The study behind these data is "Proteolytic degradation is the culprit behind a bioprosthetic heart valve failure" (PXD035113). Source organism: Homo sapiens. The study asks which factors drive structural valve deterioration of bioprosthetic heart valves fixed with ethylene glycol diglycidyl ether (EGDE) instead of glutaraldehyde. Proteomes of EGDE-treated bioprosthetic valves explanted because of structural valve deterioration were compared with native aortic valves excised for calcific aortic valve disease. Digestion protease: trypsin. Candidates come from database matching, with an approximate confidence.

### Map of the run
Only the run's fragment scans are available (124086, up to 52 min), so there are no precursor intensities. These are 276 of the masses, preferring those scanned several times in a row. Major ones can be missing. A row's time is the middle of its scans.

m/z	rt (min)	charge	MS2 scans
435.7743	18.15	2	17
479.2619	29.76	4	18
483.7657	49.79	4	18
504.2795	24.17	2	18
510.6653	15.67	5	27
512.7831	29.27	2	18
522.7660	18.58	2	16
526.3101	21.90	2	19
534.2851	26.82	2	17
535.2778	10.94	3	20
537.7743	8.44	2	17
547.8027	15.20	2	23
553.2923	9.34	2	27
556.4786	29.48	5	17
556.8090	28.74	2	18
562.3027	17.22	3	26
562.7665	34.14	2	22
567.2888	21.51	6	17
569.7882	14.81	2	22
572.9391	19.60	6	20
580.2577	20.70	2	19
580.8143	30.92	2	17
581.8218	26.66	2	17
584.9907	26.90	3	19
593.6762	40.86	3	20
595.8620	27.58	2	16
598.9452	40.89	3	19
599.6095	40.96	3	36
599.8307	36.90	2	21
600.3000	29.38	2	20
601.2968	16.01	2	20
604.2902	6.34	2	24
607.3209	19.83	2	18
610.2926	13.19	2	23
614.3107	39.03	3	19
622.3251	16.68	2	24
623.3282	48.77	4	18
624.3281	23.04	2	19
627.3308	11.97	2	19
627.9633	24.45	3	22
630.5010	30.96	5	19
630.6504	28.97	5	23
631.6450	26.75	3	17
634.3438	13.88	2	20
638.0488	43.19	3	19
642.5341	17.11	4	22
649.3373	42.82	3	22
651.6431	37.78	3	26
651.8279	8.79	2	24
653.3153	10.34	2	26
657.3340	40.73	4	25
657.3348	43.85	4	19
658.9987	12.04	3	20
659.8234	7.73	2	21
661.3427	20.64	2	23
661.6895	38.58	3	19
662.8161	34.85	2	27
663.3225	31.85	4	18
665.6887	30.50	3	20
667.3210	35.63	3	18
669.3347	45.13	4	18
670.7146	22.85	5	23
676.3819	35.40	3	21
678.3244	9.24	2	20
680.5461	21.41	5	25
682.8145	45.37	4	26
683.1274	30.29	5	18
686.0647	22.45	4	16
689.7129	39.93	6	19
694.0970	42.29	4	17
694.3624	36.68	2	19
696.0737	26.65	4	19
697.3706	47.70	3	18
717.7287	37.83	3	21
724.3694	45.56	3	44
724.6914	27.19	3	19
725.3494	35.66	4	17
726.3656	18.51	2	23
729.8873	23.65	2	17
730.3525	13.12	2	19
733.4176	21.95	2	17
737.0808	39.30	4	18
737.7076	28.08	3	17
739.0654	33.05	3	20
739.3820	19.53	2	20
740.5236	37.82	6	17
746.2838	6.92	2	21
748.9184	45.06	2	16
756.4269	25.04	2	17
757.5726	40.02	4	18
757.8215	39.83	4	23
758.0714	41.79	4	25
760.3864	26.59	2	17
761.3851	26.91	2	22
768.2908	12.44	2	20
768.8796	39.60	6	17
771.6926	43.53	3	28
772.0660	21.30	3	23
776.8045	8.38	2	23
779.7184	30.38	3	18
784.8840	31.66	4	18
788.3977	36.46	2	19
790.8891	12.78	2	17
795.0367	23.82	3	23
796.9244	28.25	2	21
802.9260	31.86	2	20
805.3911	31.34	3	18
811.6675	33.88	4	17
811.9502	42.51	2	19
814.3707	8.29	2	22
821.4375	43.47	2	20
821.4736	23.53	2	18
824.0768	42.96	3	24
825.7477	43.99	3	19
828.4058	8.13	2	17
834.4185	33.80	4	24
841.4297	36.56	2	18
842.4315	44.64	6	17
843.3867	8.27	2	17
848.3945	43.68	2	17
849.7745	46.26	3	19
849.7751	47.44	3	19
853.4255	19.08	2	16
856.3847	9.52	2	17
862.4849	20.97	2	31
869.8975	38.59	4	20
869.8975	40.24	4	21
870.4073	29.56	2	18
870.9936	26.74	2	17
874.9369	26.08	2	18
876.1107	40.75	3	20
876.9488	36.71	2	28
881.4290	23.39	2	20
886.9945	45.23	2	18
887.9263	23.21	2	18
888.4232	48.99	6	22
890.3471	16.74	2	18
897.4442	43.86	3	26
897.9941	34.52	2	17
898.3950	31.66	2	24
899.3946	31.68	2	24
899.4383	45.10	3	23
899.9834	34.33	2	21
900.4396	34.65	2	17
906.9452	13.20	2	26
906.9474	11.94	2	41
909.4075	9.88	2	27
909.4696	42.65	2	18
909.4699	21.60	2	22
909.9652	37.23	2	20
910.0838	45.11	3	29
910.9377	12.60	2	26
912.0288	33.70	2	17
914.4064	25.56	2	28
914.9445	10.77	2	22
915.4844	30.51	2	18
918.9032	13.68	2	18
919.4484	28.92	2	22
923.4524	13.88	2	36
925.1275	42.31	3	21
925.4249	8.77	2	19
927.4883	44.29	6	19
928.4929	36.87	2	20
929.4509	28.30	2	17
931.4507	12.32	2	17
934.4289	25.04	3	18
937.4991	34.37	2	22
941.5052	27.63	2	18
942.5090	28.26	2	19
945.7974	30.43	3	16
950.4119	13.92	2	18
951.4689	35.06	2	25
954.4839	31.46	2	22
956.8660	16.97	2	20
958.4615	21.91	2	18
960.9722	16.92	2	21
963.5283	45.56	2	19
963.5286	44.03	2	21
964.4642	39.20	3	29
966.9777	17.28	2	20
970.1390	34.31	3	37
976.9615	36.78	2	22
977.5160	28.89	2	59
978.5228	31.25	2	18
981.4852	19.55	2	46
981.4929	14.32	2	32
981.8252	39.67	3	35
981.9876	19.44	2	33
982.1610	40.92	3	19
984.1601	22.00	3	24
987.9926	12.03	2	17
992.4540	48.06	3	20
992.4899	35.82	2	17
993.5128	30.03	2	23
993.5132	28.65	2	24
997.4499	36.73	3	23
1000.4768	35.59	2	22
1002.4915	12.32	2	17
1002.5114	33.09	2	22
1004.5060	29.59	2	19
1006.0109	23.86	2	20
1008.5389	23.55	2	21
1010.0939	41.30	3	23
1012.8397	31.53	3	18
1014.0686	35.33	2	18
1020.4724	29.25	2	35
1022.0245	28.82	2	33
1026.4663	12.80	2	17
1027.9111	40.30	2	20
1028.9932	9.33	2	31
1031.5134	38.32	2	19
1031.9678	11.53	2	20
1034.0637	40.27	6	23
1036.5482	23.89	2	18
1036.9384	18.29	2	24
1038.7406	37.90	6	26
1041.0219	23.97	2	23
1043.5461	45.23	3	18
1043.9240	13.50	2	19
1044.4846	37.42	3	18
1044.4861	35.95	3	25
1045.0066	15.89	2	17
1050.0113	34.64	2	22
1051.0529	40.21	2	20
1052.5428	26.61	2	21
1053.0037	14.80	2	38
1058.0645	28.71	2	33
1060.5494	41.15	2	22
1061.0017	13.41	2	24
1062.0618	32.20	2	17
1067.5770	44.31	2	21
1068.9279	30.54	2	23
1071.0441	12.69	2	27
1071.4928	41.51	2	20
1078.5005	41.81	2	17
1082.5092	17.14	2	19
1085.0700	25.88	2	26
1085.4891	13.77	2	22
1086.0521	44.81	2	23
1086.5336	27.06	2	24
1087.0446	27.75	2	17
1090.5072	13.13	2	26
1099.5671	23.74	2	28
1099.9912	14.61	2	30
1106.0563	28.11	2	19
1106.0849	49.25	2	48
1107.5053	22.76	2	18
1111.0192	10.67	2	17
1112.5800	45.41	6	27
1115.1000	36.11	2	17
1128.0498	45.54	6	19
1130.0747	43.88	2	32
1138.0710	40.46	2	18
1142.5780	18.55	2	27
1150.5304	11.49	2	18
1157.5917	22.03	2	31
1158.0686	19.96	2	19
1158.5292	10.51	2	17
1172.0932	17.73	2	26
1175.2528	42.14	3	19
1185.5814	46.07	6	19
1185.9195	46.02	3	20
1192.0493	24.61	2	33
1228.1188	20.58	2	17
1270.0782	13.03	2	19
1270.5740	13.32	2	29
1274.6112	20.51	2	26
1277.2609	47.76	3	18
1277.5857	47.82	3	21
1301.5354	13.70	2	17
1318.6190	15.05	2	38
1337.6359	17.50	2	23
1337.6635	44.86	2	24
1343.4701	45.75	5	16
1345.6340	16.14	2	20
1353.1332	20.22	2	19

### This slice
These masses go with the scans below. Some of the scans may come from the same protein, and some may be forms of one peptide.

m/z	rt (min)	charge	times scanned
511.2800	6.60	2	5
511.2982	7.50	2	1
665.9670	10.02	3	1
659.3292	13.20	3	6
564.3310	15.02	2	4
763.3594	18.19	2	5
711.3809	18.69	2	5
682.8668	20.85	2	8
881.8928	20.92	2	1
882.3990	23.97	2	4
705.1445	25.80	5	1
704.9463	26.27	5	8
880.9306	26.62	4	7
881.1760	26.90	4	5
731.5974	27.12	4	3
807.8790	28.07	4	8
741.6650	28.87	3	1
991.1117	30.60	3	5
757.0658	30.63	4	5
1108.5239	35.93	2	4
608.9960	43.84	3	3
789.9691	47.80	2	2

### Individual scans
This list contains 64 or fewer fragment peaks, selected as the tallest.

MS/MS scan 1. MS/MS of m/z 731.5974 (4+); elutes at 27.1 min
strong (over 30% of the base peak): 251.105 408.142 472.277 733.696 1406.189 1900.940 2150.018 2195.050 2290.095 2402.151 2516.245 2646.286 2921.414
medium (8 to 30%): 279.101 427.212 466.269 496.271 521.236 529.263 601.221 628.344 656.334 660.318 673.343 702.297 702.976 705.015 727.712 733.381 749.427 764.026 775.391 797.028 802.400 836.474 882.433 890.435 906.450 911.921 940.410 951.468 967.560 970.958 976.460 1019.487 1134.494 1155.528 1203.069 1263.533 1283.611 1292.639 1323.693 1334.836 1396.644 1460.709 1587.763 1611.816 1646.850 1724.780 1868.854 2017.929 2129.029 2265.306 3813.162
Peaks accounted for:
- 656.334: y5
- 1134.494: y9
- 1263.533: y10 +E
- 1587.763: y13 +KPV
- 951.468: y16++ +GTR
- 2290.095: y19 +C[Carbamidomethyl]LD
- 764.026: y19+++
- 2516.245: y21 +LL
- 882.433: y22+++ +E
- 279.101: b2 +DY
- 408.142: b3 +E
- 1900.940: b16-H2O
- 251.105: a2
First choice: DYELLC[Carbamidomethyl]LDGTRKPVEEYAN[Deamidated]C[Carbamidomethyl]HLAR
Certainty: medium
Other possibilities: nothing close
Protein: Serotransferrin (TF, P02787), if the peptide is right

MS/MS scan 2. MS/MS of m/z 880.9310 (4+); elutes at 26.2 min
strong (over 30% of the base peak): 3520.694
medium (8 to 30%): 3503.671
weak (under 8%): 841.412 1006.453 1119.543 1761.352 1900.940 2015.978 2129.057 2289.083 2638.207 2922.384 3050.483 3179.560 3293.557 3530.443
Peaks accounted for:
- 841.412: y7
- 1900.940: y16
- 2015.978: y17 +D
- 2129.057: y18 +L
- 2289.083: y19 +C[Carbamidomethyl]
- 2922.384: y24
- 3050.483: y25 +K
- 3179.560: y26 +E
- 3293.557: y27 +N
- 1006.453: b8
- 1119.543: b9 +L
- 3520.694: p
First choice: NLNEKDYELLC[Carbamidomethyl]LDGTRKPVEEYANC[Carbamidomethyl]HLAR
Certainty: fairly high
Other possibilities: nothing close
Protein: Serotransferrin (TF, P02787)

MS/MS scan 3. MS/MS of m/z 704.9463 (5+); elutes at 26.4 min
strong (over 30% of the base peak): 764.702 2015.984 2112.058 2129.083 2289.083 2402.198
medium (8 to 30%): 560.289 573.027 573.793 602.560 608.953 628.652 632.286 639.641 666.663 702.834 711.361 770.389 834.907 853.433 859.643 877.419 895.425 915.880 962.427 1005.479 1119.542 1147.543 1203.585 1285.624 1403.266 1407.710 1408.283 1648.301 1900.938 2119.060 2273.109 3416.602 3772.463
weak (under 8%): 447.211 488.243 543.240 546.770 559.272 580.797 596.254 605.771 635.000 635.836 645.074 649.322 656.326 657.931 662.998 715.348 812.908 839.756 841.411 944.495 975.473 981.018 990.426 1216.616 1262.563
The same neutral mass as scan 2, in a different charge state and at about the same time. The peaks in common include that scan's b9, y7, y16, y17, y18 and y19.
Peaks accounted for:
- 656.326: y5
- 770.389: y6 +N
- 841.411: y7 +A
- 1262.563: y10 +EEY
- 1900.938: y16
- 2015.984: y17 +D
- 2129.083: y18 +L
- 2289.083: y19 +C[Carbamidomethyl]
- 2402.198: y20 +L
- 877.419: b7
- 1119.542: b9 +EL
- 839.756: b21+++
- 2112.058: y18-NH3
First choice: NLNEKDYELLC[Carbamidomethyl]LDGTRKPVEEYANC[Carbamidomethyl]HLAR
Certainty: fairly high
Other possibilities: nothing close
Protein: Serotransferrin (TF, P02787)

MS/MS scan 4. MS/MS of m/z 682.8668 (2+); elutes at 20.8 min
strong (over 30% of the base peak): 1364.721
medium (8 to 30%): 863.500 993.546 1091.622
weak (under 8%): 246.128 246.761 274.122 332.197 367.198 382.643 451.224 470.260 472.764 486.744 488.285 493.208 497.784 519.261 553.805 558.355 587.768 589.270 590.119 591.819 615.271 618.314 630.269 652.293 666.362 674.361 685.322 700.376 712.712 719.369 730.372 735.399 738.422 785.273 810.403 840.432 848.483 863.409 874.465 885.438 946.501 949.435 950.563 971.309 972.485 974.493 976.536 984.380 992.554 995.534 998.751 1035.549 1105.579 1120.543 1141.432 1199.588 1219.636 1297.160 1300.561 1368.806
Peaks accounted for:
- 735.399: y7
- 863.500: y8 +K
- 992.554: y9 +E
- 1091.622: y10 +V
- 274.122: b2 +C[Carbamidomethyl]L
- 451.224: b8++
- 972.485: b9 +A
- 486.744: b9++
- 246.128: a2
- 674.361: p-NH3++
- 1364.721: p
First choice: C[Carbamidomethyl]LVEKGDVAFVK
Certainty: high
Other possibilities: nothing close
Protein: Serotransferrin (TF, P02787)

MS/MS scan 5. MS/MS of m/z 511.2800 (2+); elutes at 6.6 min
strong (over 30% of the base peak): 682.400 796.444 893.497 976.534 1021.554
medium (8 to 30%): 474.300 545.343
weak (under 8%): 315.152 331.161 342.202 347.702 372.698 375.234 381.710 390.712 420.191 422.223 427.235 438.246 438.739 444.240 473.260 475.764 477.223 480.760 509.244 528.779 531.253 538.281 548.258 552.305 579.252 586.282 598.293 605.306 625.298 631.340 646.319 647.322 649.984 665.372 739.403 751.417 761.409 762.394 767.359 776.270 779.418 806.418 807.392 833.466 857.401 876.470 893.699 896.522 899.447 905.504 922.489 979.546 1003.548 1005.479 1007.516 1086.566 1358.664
Peaks accounted for:
- 375.234: y3 +VTR
- 474.300: y4 +V
- 545.343: y5 +A
- 682.400: y6 +H
- 796.444: y7 +N
- 893.497: y8 +P
- 477.223: b4
- 548.258: b5 +A
- 647.322: b6 +V
- 665.372: y6-NH3
- 779.418: y7-NH3
- 876.470: y8-NH3
- 438.246: y8-H2O++
- 438.739: y8-NH3++
- 1021.554: p
First choice: [Carbamidomethyl]-APNHAVVTR
Certainty: low
Other possibilities: nothing close
Protein: Serotransferrin (TF, P02787), if the peptide is right

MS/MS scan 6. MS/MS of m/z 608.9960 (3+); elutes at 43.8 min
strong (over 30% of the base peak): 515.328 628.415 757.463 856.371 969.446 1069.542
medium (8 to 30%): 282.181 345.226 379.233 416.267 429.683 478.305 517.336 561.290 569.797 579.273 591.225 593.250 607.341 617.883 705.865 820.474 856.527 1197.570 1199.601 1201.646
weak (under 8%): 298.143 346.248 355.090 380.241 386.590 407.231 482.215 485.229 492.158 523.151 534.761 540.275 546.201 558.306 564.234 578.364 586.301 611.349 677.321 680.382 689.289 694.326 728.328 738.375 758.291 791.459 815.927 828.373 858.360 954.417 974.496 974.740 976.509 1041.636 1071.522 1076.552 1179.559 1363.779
Peaks accounted for:
- 345.226: y3 +AVR
- 416.267: y4 +A
- 515.328: y5 +V
- 628.415: y6 +L
- 757.463: y7 +E
- 379.233: y7++
- 856.527: y8 +V
- 617.883: y12++
- 1363.779: y13 +E
- 591.225: b5
- 856.371: b8 +PPA
- 969.446: b9 +L
- 1197.570: b11 +VE
- 1179.559: b11-H2O
- 828.373: a8
- 282.181: int. PAL
- 478.305: int. PPALV
- 492.158: int. MAC[Carbamidomethyl]E
First choice: VMAC[Carbamidomethyl]EPPALVELVAAVR
Certainty: high
Other possibilities: nothing close
Protein: Soluble scavenger receptor cysteine-rich domain-containing protein SSC5D (SSC5D, A1L4H1)

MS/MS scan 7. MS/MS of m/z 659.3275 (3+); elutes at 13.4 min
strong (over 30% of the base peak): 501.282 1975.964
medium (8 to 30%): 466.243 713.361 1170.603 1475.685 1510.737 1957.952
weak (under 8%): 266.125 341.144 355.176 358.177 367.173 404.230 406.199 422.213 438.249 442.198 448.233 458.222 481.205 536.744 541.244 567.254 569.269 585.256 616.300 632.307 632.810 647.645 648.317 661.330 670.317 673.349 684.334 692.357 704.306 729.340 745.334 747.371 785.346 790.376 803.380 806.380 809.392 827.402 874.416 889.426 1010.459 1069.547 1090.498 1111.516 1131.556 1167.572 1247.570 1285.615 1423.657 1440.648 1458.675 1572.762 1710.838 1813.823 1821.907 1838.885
Peaks accounted for:
- 404.230: y3 +WAK
- 501.282: y4 +P
- 616.300: y5 +D
- 713.361: y6 +P
- 827.402: y7 +N
- 1069.547: y10 +GGK
- 1170.603: y11 +T
- 1285.615: y12 +N[Deamidated]
- 1510.737: y14 +PQ
- 1710.838: y16 +TV
- 1838.885: y17 +Q
- 266.125: b2 +HQ
- 367.173: b3 +T
- 466.243: b4 +V
- 806.380: b7 +PQN[Deamidated]
- 632.307: b12++
- 1475.685: b14 +PD
- 1572.762: b15 +P
- 809.392: y7-H2O
- 1821.907: y17-NH3
- 448.233: b4-H2O
- 673.349: b6-H2O
- 889.426: b8-H2O
- 1131.556: b11-H2O
- 1458.675: b14-NH3
- 729.340: b14-H2O++
- 438.249: a4
- 1975.964: p
- 341.144: int. PQN[Deamidated]
- 355.176: int. PWA
- 567.254: int. PDPWA
First choice: HQTVPQN[Deamidated]TGGKNPDPWAK
Certainty: high
Other possibilities: nothing close
Protein: Serotransferrin (TF, P02787)

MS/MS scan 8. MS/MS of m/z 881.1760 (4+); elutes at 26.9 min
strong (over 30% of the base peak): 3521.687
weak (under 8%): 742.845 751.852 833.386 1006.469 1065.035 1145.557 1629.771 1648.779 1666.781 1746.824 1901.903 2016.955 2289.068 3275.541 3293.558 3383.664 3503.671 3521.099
Peaks accounted for:
- 1901.903: y16
- 2016.955: y17 +D
- 1145.557: y19++ +C[Carbamidomethyl]L
- 1629.771: b27-H2O++
- 3521.687: p
First choice: NLNEKDYELLC[Carbamidomethyl]LDGTRKPVEEYAN[Deamidated]C[Carbamidomethyl]HLAR
Certainty: very low
Other possibilities: N[Deamidated]LNEKDYELLC[Carbamidomethyl]LDGTRKPVEEYANC[Carbamidomethyl]HLAR - very low; NLN[Deamidated]EKDYELLC[Carbamidomethyl]LDGTRKPVEEYANC[Carbamidomethyl]HLAR - very low
Localization is not certain.
Protein: Serotransferrin (TF, P02787), if the peptide is right

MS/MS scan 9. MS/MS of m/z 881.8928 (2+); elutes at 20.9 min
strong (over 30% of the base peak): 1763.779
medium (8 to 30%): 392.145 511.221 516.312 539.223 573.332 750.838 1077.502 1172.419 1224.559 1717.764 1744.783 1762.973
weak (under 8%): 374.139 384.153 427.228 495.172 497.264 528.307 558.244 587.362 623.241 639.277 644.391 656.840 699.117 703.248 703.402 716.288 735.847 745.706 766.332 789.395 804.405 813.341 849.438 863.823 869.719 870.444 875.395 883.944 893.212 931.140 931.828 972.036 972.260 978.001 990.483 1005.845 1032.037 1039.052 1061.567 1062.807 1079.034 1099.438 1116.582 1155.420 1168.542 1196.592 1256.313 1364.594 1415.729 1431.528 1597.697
Peaks accounted for:
- 516.312: y5
- 587.362: y6 +A
- 804.405: y8 +GC[Carbamidomethyl]
- 990.483: y9 +E[Carbamidomethyl]
- 1077.502: y10 +S
- 1224.559: y11 +F
- 750.838: y13++ +EF
- 392.145: b3 +FDE
- 539.223: b4 +F
- 1597.697: y14-H2O
- 374.139: b3-H2O
- 511.221: a4
First choice: FDEFFSE[Carbamidomethyl]GC[Carbamidomethyl]APGSKK
Certainty: medium
Other possibilities: nothing close
Protein: Serotransferrin (TF, P02787), if the peptide is right

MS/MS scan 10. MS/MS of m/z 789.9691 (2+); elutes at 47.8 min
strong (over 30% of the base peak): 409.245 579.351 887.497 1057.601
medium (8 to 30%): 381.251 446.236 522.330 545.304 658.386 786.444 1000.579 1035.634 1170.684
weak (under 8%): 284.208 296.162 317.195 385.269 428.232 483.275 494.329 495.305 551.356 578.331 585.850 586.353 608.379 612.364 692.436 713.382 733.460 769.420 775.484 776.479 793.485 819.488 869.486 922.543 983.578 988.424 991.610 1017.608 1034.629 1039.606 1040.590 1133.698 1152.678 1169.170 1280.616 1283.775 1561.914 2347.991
Peaks accounted for:
- 317.195: y3 +AAR
- 446.236: y4 +E
- 545.304: y5 +V
- 658.386: y6 +L
- 786.444: y7 +Q
- 887.497: y8 +T
- 1000.579: y9 +L
- 1057.601: y10 +G
- 1170.684: y11 +L
- 585.850: y11++
- 1283.775: y12 +L
- 296.162: b3 +[Gln->pyro-Glu]-QAL
- 409.245: b4 +L
- 522.330: b5 +L
- 579.351: b6 +G
- 692.436: b7 +L
- 793.485: b8 +T
- 1034.629: b10 +QL
- 1133.698: b11 +V
- 428.232: y4-H2O
- 769.420: y7-NH3
- 869.486: y8-H2O
- 1039.606: y10-H2O
- 1040.590: y10-NH3
- 1152.678: y11-H2O
- 775.484: b8-H2O
- 1017.608: b10-NH3
- 381.251: a4
- 551.356: a6
First choice: [Gln->pyro-Glu]-QALLLGLTQLVEAAR
Certainty: high
Other possibilities: nothing close
Protein: Soluble scavenger receptor cysteine-rich domain-containing protein SSC5D (SSC5D, A1L4H1)

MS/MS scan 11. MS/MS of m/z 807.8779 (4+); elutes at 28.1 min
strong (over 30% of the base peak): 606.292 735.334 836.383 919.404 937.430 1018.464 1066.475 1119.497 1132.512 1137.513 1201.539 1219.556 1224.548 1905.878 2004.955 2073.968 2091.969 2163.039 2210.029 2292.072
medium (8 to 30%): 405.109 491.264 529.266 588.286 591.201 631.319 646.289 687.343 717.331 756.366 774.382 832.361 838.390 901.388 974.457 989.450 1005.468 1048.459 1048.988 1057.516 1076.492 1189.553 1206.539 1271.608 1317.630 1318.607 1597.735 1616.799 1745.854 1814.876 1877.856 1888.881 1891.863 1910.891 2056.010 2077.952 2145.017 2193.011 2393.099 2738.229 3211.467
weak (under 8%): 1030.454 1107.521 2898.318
Peaks accounted for:
- 491.264: y4
- 606.292: y5 +D
- 735.334: y6 +E
- 836.383: y7 +T
- 937.430: y8 +T
- 1066.475: y9 +E
- 1137.513: y10 +A
- 1224.548: y11 +S
- 1910.891: y17
- 1005.468: y18++ +V
- 1048.988: y19++ +S
- 646.289: b5
- 832.361: b6 +W
- 919.404: b7 +S
- 1018.464: b8 +V
- 1132.512: b9 +N
- 1219.556: b10 +S
- 1318.607: b11 +V
- 1616.799: b14 +GKI
- 1745.854: b15 +E
- 1905.878: b16 +C[Carbamidomethyl]
- 2004.955: b17 +V
- 2091.969: b18 +S
- 2163.039: b19 +A
- 2292.072: b20 +E
- 2393.099: b21 +T
- 2738.229: b24 +TED
- 588.286: y5-H2O
- 717.331: y6-H2O
- 1048.459: y9-H2O
- 1119.497: y10-H2O
- 1206.539: y11-H2O
- 2193.011: y20-H2O
- 901.388: b7-H2O
- 1201.539: b10-H2O
- 1888.881: b16-NH3
- 2073.968: b18-H2O
- 2145.017: b19-H2O
- 405.109: int. C[Carbamidomethyl]DE
First choice: LKC[Carbamidomethyl]DEWSVNSVGKIEC[Carbamidomethyl]VSAETTEDC[Carbamidomethyl]IAK
Certainty: high
Other possibilities: nothing close
Protein: Serotransferrin (TF, P02787)

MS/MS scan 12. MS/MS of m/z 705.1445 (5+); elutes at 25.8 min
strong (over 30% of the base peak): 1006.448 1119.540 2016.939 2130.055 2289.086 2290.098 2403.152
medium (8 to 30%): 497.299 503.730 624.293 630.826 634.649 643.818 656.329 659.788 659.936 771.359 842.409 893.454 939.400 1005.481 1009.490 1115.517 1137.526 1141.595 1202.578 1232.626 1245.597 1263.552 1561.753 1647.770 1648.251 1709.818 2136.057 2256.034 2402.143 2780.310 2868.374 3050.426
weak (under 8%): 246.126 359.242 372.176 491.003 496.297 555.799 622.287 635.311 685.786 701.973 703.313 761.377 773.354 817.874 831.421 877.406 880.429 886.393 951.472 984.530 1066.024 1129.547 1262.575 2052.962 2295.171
Against scan 3, the neutral mass is about 0.99 Da heavier. The peaks in common include scan 3's b7, b9 and y5. Shifted by that mass: that scan's y7 to 842.409, y10 to 1263.552, y17 to 2016.939, y18 to 2130.055, y19 to 2290.098.
Peaks accounted for:
- 359.242: y3 +LAR
- 496.297: y4 +H
- 656.329: y5 +C[Carbamidomethyl]
- 771.359: y6 +N[Deamidated]
- 842.409: y7 +A
- 1263.552: y10 +EEY
- 951.472: y16++
- 634.649: y16+++
- 2016.939: y17 +D
- 2130.055: y18 +L
- 2290.098: y19 +C[Carbamidomethyl]
- 2403.152: y20 +L
- 1647.770: y27++
- 877.406: b7
- 1006.448: b8 +E
- 503.730: b8++
- 1119.540: b9 +L
- 1232.626: b10 +L
First choice: NLNEKDYELLC[Carbamidomethyl]LDGTRKPVEEYAN[Deamidated]C[Carbamidomethyl]HLAR
Certainty: high
Other possibilities: nothing close
Protein: Serotransferrin (TF, P02787)

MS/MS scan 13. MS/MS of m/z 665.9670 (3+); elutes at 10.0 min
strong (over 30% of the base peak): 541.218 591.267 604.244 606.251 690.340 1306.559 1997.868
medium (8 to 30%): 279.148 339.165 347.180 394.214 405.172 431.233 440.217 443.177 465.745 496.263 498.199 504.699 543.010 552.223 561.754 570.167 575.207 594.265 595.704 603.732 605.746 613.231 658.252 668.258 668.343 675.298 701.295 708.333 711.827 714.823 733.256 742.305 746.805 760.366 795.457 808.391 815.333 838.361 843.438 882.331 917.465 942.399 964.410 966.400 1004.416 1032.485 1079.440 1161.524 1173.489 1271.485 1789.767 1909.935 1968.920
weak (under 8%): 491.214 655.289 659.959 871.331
Peaks accounted for:
- 431.233: y4
- 591.267: y5 +C[Carbamidomethyl]
- 690.340: y6 +V
- 917.465: y9 +AGV
- 1032.485: y10 +D
- 1161.524: y11 +E
- 964.410: b8
- 1079.440: b9 +D
- 604.244: b11++ +AG
- 1306.559: b12 +V
- 838.361: b16-H2O++
- 659.959: p-H2O+++
First choice: AHIC[Carbamidomethyl]SHEEDAGVVC[Carbamidomethyl]AGQR
Certainty: fairly high
Other possibilities: nothing close
Protein: Soluble scavenger receptor cysteine-rich domain-containing protein SSC5D (SSC5D, A1L4H1)

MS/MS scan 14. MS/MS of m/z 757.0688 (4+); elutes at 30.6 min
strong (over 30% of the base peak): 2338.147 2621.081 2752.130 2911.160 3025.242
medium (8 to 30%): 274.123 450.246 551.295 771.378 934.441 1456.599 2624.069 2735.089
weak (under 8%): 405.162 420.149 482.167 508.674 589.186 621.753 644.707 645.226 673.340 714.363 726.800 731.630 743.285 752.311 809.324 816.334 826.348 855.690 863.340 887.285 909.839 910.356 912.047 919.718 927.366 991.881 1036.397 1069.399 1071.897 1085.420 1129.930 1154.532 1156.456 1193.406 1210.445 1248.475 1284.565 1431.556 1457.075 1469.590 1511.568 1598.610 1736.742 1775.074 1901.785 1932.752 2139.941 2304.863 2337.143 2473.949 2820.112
Peaks accounted for:
- 450.246: y4
- 551.295: y5 +T
- 714.363: y6 +Y
- 771.378: y7 +G
- 934.441: y8 +Y
- 1154.532: y10 +GY
- 731.630: y18+++
- 826.348: y21+++ +GLN
- 2621.081: y23 +GS
- 2752.130: y24 +M
- 1456.599: y25++ +C[Carbamidomethyl]
- 274.123: b2 +LC[Carbamidomethyl]
- 405.162: b3 +M
- 1156.456: b20++
- 1901.785: y16-H2O
- 2735.089: y24-NH3
- 816.334: b8-NH3
- 863.340: b15-NH3++
- 927.366: b16-H2O++
- 3025.242: p
First choice: LC[Carbamidomethyl]MGSGLNLC[Carbamidomethyl]EP[Oxidation]NNKEGYYGYTGAFR + a calcium ion in place of two protons (+37.947 Da) (site open)
Certainty: low
Other possibilities: nothing close
Protein: Serotransferrin (TF, P02787), if the peptide is right

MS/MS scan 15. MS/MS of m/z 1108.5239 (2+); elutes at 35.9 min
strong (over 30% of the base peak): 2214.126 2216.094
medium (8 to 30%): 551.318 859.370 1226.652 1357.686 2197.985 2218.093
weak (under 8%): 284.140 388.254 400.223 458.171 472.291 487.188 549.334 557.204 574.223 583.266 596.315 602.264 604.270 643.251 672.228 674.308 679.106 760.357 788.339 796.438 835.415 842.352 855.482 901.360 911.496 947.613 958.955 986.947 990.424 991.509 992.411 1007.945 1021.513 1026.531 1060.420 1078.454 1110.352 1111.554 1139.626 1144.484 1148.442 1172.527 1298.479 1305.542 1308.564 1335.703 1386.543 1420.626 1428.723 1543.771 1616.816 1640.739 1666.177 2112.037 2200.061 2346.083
Peaks accounted for:
- 388.254: y4
- 551.318: y5 +Y
- 911.496: y9
- 1026.531: y10 +D
- 1139.626: y11 +L
- 1226.652: y12 +S
- 1357.686: y13 +M
- 1428.723: y14 +A
- 1543.771: y15 +D
- 602.264: b5
- 788.339: b7 +AD
- 859.370: b8 +A
- 990.424: b9 +M
- 1305.542: b12 +SLD
- 284.140: b2-H2O
- 842.352: b8-NH3
- 1060.420: b10-NH3
- 1172.527: b11-H2O
First choice: [Carbamidomethyl]-IMNGEADAMSLDGGFVYIAGK
Certainty: medium
Other possibilities: IMNGE[Carbamidomethyl]ADAMSLDGGFVYIAGK - very low
Localization is not certain.
Protein: Serotransferrin (TF, P02787), if the peptide is right

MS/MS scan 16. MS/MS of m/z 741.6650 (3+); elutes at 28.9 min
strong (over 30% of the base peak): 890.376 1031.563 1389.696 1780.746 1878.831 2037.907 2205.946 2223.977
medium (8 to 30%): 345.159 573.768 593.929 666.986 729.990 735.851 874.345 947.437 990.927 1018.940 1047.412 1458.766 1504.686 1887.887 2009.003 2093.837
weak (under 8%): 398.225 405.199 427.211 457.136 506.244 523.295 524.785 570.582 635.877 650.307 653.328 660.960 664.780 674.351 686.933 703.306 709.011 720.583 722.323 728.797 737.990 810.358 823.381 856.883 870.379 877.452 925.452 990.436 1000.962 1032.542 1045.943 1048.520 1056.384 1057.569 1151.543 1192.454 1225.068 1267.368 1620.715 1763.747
Peaks accounted for:
- 1389.696: y12
- 1504.686: y13 +D
- 810.358: y14++ +D
- 890.376: y15++ +C[Carbamidomethyl]
- 1878.831: y16 +V
- 990.436: y17++ +T
- 1018.940: y18++ +G
- 345.159: b3 +WGT
- 1192.454: b10
- 722.323: b12-H2O++
First choice: WGTVC[Carbamidomethyl]DDGWDLRDAAVAC[Carbamidomethyl]R
Certainty: fairly high
Other possibilities: nothing close
Protein: Soluble scavenger receptor cysteine-rich domain-containing protein SSC5D (SSC5D, A1L4H1)

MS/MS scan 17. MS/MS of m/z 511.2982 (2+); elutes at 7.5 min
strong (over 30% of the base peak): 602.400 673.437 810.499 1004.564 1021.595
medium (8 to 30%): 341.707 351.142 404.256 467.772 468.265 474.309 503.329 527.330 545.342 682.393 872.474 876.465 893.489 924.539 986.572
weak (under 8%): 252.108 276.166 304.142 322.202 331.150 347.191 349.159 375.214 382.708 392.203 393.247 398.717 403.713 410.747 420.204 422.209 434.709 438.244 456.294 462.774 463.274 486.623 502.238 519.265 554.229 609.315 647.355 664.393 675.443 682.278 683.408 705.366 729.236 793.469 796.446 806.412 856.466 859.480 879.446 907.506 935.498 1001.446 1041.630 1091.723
Peaks accounted for:
- 404.256: y3 +TRK
- 503.329: y4 +V
- 602.400: y5 +V
- 673.437: y6 +A
- 810.499: y7 +H
- 924.539: y8 +N
- 462.774: y8++
- 349.159: b3 +PNH
- 420.204: b4 +A
- 519.265: b5 +V
- 438.244: b8++ +VTR
- 793.469: y7-NH3
- 907.506: y8-NH3
- 331.150: b3-H2O
- 502.238: b5-NH3
- 392.203: a4
- 1021.595: p
- 456.294: int. VVTR
First choice: PNHAVVTRK
Certainty: high
Other possibilities: nothing close
Protein: Serotransferrin (TF, P02787)

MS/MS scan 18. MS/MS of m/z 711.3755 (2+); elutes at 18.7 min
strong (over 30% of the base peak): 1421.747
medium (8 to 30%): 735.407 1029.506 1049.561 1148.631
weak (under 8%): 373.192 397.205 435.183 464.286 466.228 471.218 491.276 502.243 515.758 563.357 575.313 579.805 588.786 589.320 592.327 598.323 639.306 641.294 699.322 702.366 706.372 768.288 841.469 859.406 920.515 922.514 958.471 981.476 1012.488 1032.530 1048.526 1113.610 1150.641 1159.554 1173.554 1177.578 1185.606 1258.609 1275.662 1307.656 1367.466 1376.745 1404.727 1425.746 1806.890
Against scan 4, this peptide measures about 57.02 Da heavier. The peaks in common include that scan's y7. Moved by the same mass: that scan's b9 to 1029.506, y8 to 920.515, y9 to 1049.561, y10 to 1148.631.
Peaks accounted for:
- 464.286: y4
- 563.357: y5 +V
- 735.407: y7 +GD
- 920.515: y8 +K[Carbamidomethyl]
- 1049.561: y9 +E
- 1148.631: y10 +V
- 373.192: b3 +C[Carbamidomethyl]LV
- 502.243: b4 +E
- 859.406: b7 +K[Carbamidomethyl]GD
- 958.471: b8 +V
- 1029.506: b9 +A
- 588.786: b10++ +F
- 1275.662: b11 +V
- 1032.530: y9-NH3
- 471.218: b8-NH3++
- 1012.488: b9-NH3
- 1159.554: b10-NH3
- 1258.609: b11-NH3
- 702.366: p-H2O++
- 1421.747: p
First choice: C[Carbamidomethyl]LVEK[Carbamidomethyl]GDVAFVK
Certainty: low
Other possibilities: C[Carbamidomethyl]LVEKGD[Carbamidomethyl]VAFVK - very low
Localization is not certain.
Protein: Serotransferrin (TF, P02787), if the peptide is right

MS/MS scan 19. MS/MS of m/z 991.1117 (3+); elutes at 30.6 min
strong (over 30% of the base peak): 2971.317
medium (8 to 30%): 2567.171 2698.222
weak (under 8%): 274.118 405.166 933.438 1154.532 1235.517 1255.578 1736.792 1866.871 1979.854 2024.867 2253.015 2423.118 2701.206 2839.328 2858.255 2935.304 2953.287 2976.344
Peaks accounted for:
- 1154.532: y10
- 1736.792: y15
- 933.438: y16++ +E
- 2253.015: y19 +NLC[Carbamidomethyl]
- 2423.118: y21 +GL
- 1255.578: y22++ +S
- 2567.171: y23 +G
- 2698.222: y24 +M
- 2858.255: y25 +C[Carbamidomethyl]
- 274.118: b2 +LC[Carbamidomethyl]
- 405.166: b3 +M
- 1235.517: b11
- 2971.317: p
First choice: LC[Carbamidomethyl]MGSGLNLC[Carbamidomethyl]EPNNKEGYYGYTGAFR
Certainty: fairly high
Other possibilities: nothing close
Protein: Serotransferrin (TF, P02787)

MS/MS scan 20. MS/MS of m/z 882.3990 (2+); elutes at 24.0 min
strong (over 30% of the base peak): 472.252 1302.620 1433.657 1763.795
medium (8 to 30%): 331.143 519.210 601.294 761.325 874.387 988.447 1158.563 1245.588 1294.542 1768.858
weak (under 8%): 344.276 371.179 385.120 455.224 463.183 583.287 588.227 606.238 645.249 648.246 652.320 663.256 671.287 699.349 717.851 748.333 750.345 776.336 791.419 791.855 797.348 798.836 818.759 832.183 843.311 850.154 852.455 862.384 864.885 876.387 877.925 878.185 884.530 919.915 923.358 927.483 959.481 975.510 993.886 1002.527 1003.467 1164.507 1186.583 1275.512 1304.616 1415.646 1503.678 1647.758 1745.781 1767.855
Peaks accounted for:
- 472.252: y4
- 601.294: y5 +E
- 761.325: y6 +C[Carbamidomethyl]
- 988.447: y8 +NL
- 1158.563: y10 +GL
- 1245.588: y11 +S
- 1302.620: y12 +G
- 1433.657: y13 +M
- 797.348: y14++ +C[Carbamidomethyl]
- 331.143: b2 +[Carbamidomethyl]-LC[Carbamidomethyl]
- 519.210: b4 +MG
- 606.238: b5 +S
- 663.256: b6 +G
- 776.336: b7 +L
- 1003.467: b9 +NL
- 455.224: y4-NH3
- 583.287: y5-H2O
- 1415.646: y13-H2O
- 588.227: b5-H2O
- 645.249: b6-H2O
- 1275.512: b11-NH3
- 1763.795: p
First choice: [Carbamidomethyl]-LC[Carbamidomethyl]MGSGLNLC[Carbamidomethyl]EPNNK
Certainty: fairly high
Other possibilities: nothing close
Protein: Serotransferrin (TF, P02787)

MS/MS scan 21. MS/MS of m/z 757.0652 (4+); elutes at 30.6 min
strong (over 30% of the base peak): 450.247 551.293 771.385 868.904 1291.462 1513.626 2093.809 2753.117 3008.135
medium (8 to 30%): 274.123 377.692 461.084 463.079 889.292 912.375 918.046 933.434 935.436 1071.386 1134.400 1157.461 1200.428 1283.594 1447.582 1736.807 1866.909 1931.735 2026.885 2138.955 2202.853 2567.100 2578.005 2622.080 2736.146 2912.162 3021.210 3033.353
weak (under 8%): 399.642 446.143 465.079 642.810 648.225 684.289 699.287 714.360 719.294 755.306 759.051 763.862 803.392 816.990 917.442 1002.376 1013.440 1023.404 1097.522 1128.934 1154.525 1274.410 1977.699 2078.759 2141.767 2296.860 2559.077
Peaks accounted for: none
First choice: no confident match

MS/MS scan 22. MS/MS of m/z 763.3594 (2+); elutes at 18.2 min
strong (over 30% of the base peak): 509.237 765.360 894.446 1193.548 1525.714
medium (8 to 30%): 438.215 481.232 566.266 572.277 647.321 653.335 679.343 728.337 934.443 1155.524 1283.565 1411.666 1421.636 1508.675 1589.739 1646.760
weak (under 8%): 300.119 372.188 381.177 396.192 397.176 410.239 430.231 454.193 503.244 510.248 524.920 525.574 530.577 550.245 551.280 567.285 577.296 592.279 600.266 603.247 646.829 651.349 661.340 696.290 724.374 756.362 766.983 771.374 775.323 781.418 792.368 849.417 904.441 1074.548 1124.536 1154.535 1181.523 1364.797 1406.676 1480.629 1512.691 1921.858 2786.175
Peaks accounted for:
- 771.374: y7
- 934.443: y8 +Y
- 1154.535: y10 +GY
- 1283.565: y11 +E
- 1411.666: y12 +K
- 372.188: b3 +NKE
- 592.279: b5 +GY
- 1525.714: p
First choice: NKEGYYGYTGAFR
Certainty: low
Other possibilities: nothing close
Protein: Serotransferrin (TF, P02787), if the peptide is right

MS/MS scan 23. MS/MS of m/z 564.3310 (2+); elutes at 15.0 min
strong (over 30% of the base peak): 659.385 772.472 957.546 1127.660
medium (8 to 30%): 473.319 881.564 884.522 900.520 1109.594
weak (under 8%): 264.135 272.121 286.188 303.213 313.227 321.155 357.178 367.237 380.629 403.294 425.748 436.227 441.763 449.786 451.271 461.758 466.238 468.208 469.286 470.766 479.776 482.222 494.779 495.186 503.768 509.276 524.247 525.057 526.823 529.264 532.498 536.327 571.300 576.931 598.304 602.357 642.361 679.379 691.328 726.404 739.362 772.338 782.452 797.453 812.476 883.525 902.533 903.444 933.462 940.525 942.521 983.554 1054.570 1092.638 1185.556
Peaks accounted for:
- 303.213: y2 +KR
- 473.319: y4 +AV
- 602.357: y5 +E
- 659.385: y6 +G
- 772.472: y7 +L
- 900.520: y8 +Q
- 957.546: y9 +G
- 469.286: b5
- 286.188: y2-NH3
- 642.361: y6-NH3
- 441.763: y8-H2O++
- 940.525: y9-NH3
- 470.766: y9-NH3++
- 526.823: y10-H2O++
- 451.271: b5-H2O
- 509.276: b6-NH3
- 357.178: int. GEAV
First choice: GLGQLGEAVKR
Certainty: high
Other possibilities: nothing close
Protein: Soluble scavenger receptor cysteine-rich domain-containing protein SSC5D (SSC5D, A1L4H1)

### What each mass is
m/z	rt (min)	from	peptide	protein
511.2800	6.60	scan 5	[Carbamidomethyl]-APNHAVVTR (uncertain)	TF, if the peptide is right
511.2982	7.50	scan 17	PNHAVVTRK	TF
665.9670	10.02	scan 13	AHIC[Carbamidomethyl]SHEEDAGVVC[Carbamidomethyl]AGQR	SSC5D
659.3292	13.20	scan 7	HQTVPQN[Deamidated]TGGKNPDPWAK	TF
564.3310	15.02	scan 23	GLGQLGEAVKR	SSC5D
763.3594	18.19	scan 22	NKEGYYGYTGAFR (uncertain)	TF, if the peptide is right
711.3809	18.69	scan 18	C[Carbamidomethyl]LVEK[Carbamidomethyl]GDVAFVK (uncertain)	TF, if the peptide is right
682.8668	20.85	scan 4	C[Carbamidomethyl]LVEKGDVAFVK	TF
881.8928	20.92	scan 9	FDEFFSE[Carbamidomethyl]GC[Carbamidomethyl]APGSKK (uncertain)	TF, if the peptide is right
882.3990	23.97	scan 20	[Carbamidomethyl]-LC[Carbamidomethyl]MGSGLNLC[Carbamidomethyl]EPNNK	TF
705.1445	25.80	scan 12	NLNEKDYELLC[Carbamidomethyl]LDGTRKPVEEYAN[Deamidated]C[Carbamidomethyl]HLAR	TF
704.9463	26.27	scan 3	NLNEKDYELLC[Carbamidomethyl]LDGTRKPVEEYANC[Carbamidomethyl]HLAR	TF
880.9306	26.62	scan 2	NLNEKDYELLC[Carbamidomethyl]LDGTRKPVEEYANC[Carbamidomethyl]HLAR	TF
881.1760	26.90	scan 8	NLNEKDYELLC[Carbamidomethyl]LDGTRKPVEEYAN[Deamidated]C[Carbamidomethyl]HLAR (only a guess)	TF, if the peptide is right
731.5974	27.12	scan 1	DYELLC[Carbamidomethyl]LDGTRKPVEEYAN[Deamidated]C[Carbamidomethyl]HLAR (uncertain)	TF, if the peptide is right
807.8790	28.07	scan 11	LKC[Carbamidomethyl]DEWSVNSVGKIEC[Carbamidomethyl]VSAETTEDC[Carbamidomethyl]IAK	TF
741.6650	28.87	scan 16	WGTVC[Carbamidomethyl]DDGWDLRDAAVAC[Carbamidomethyl]R	SSC5D
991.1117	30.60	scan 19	LC[Carbamidomethyl]MGSGLNLC[Carbamidomethyl]EPNNKEGYYGYTGAFR	TF
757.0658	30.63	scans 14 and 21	LC[Carbamidomethyl]MGSGLNLC[Carbamidomethyl]EP[Oxidation]NNKEGYYGYTGAFR and a calcium ion in place of two protons (+37.947 Da), position not fixed by the fragments (only a guess)	TF, if the peptide is right
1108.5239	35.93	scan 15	[Carbamidomethyl]-IMNGEADAMSLDGGFVYIAGK (uncertain)	TF, if the peptide is right
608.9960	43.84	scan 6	VMAC[Carbamidomethyl]EPPALVELVAAVR	SSC5D
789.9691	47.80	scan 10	[Gln->pyro-Glu]-QALLLGLTQLVEAAR	SSC5D

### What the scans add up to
- Scans 2, 3, 4, 7, 11, 12, 17, 19 and 20: 7 peptides of Serotransferrin (TF, P02787). These scans cover residues 372-399, 516-600 and 602-610 of its 698 residues. Scans 1, 5, 8, 9, 14, 15, 18 and 22 may belong here too.
- Scans 6, 10, 13, 16 and 23: 5 peptides of Soluble scavenger receptor cysteine-rich domain-containing protein SSC5D (SSC5D, A1L4H1). These scans cover residues 41-59, 106-123, 1482-1498 and 1519-1544 of its 1573 residues.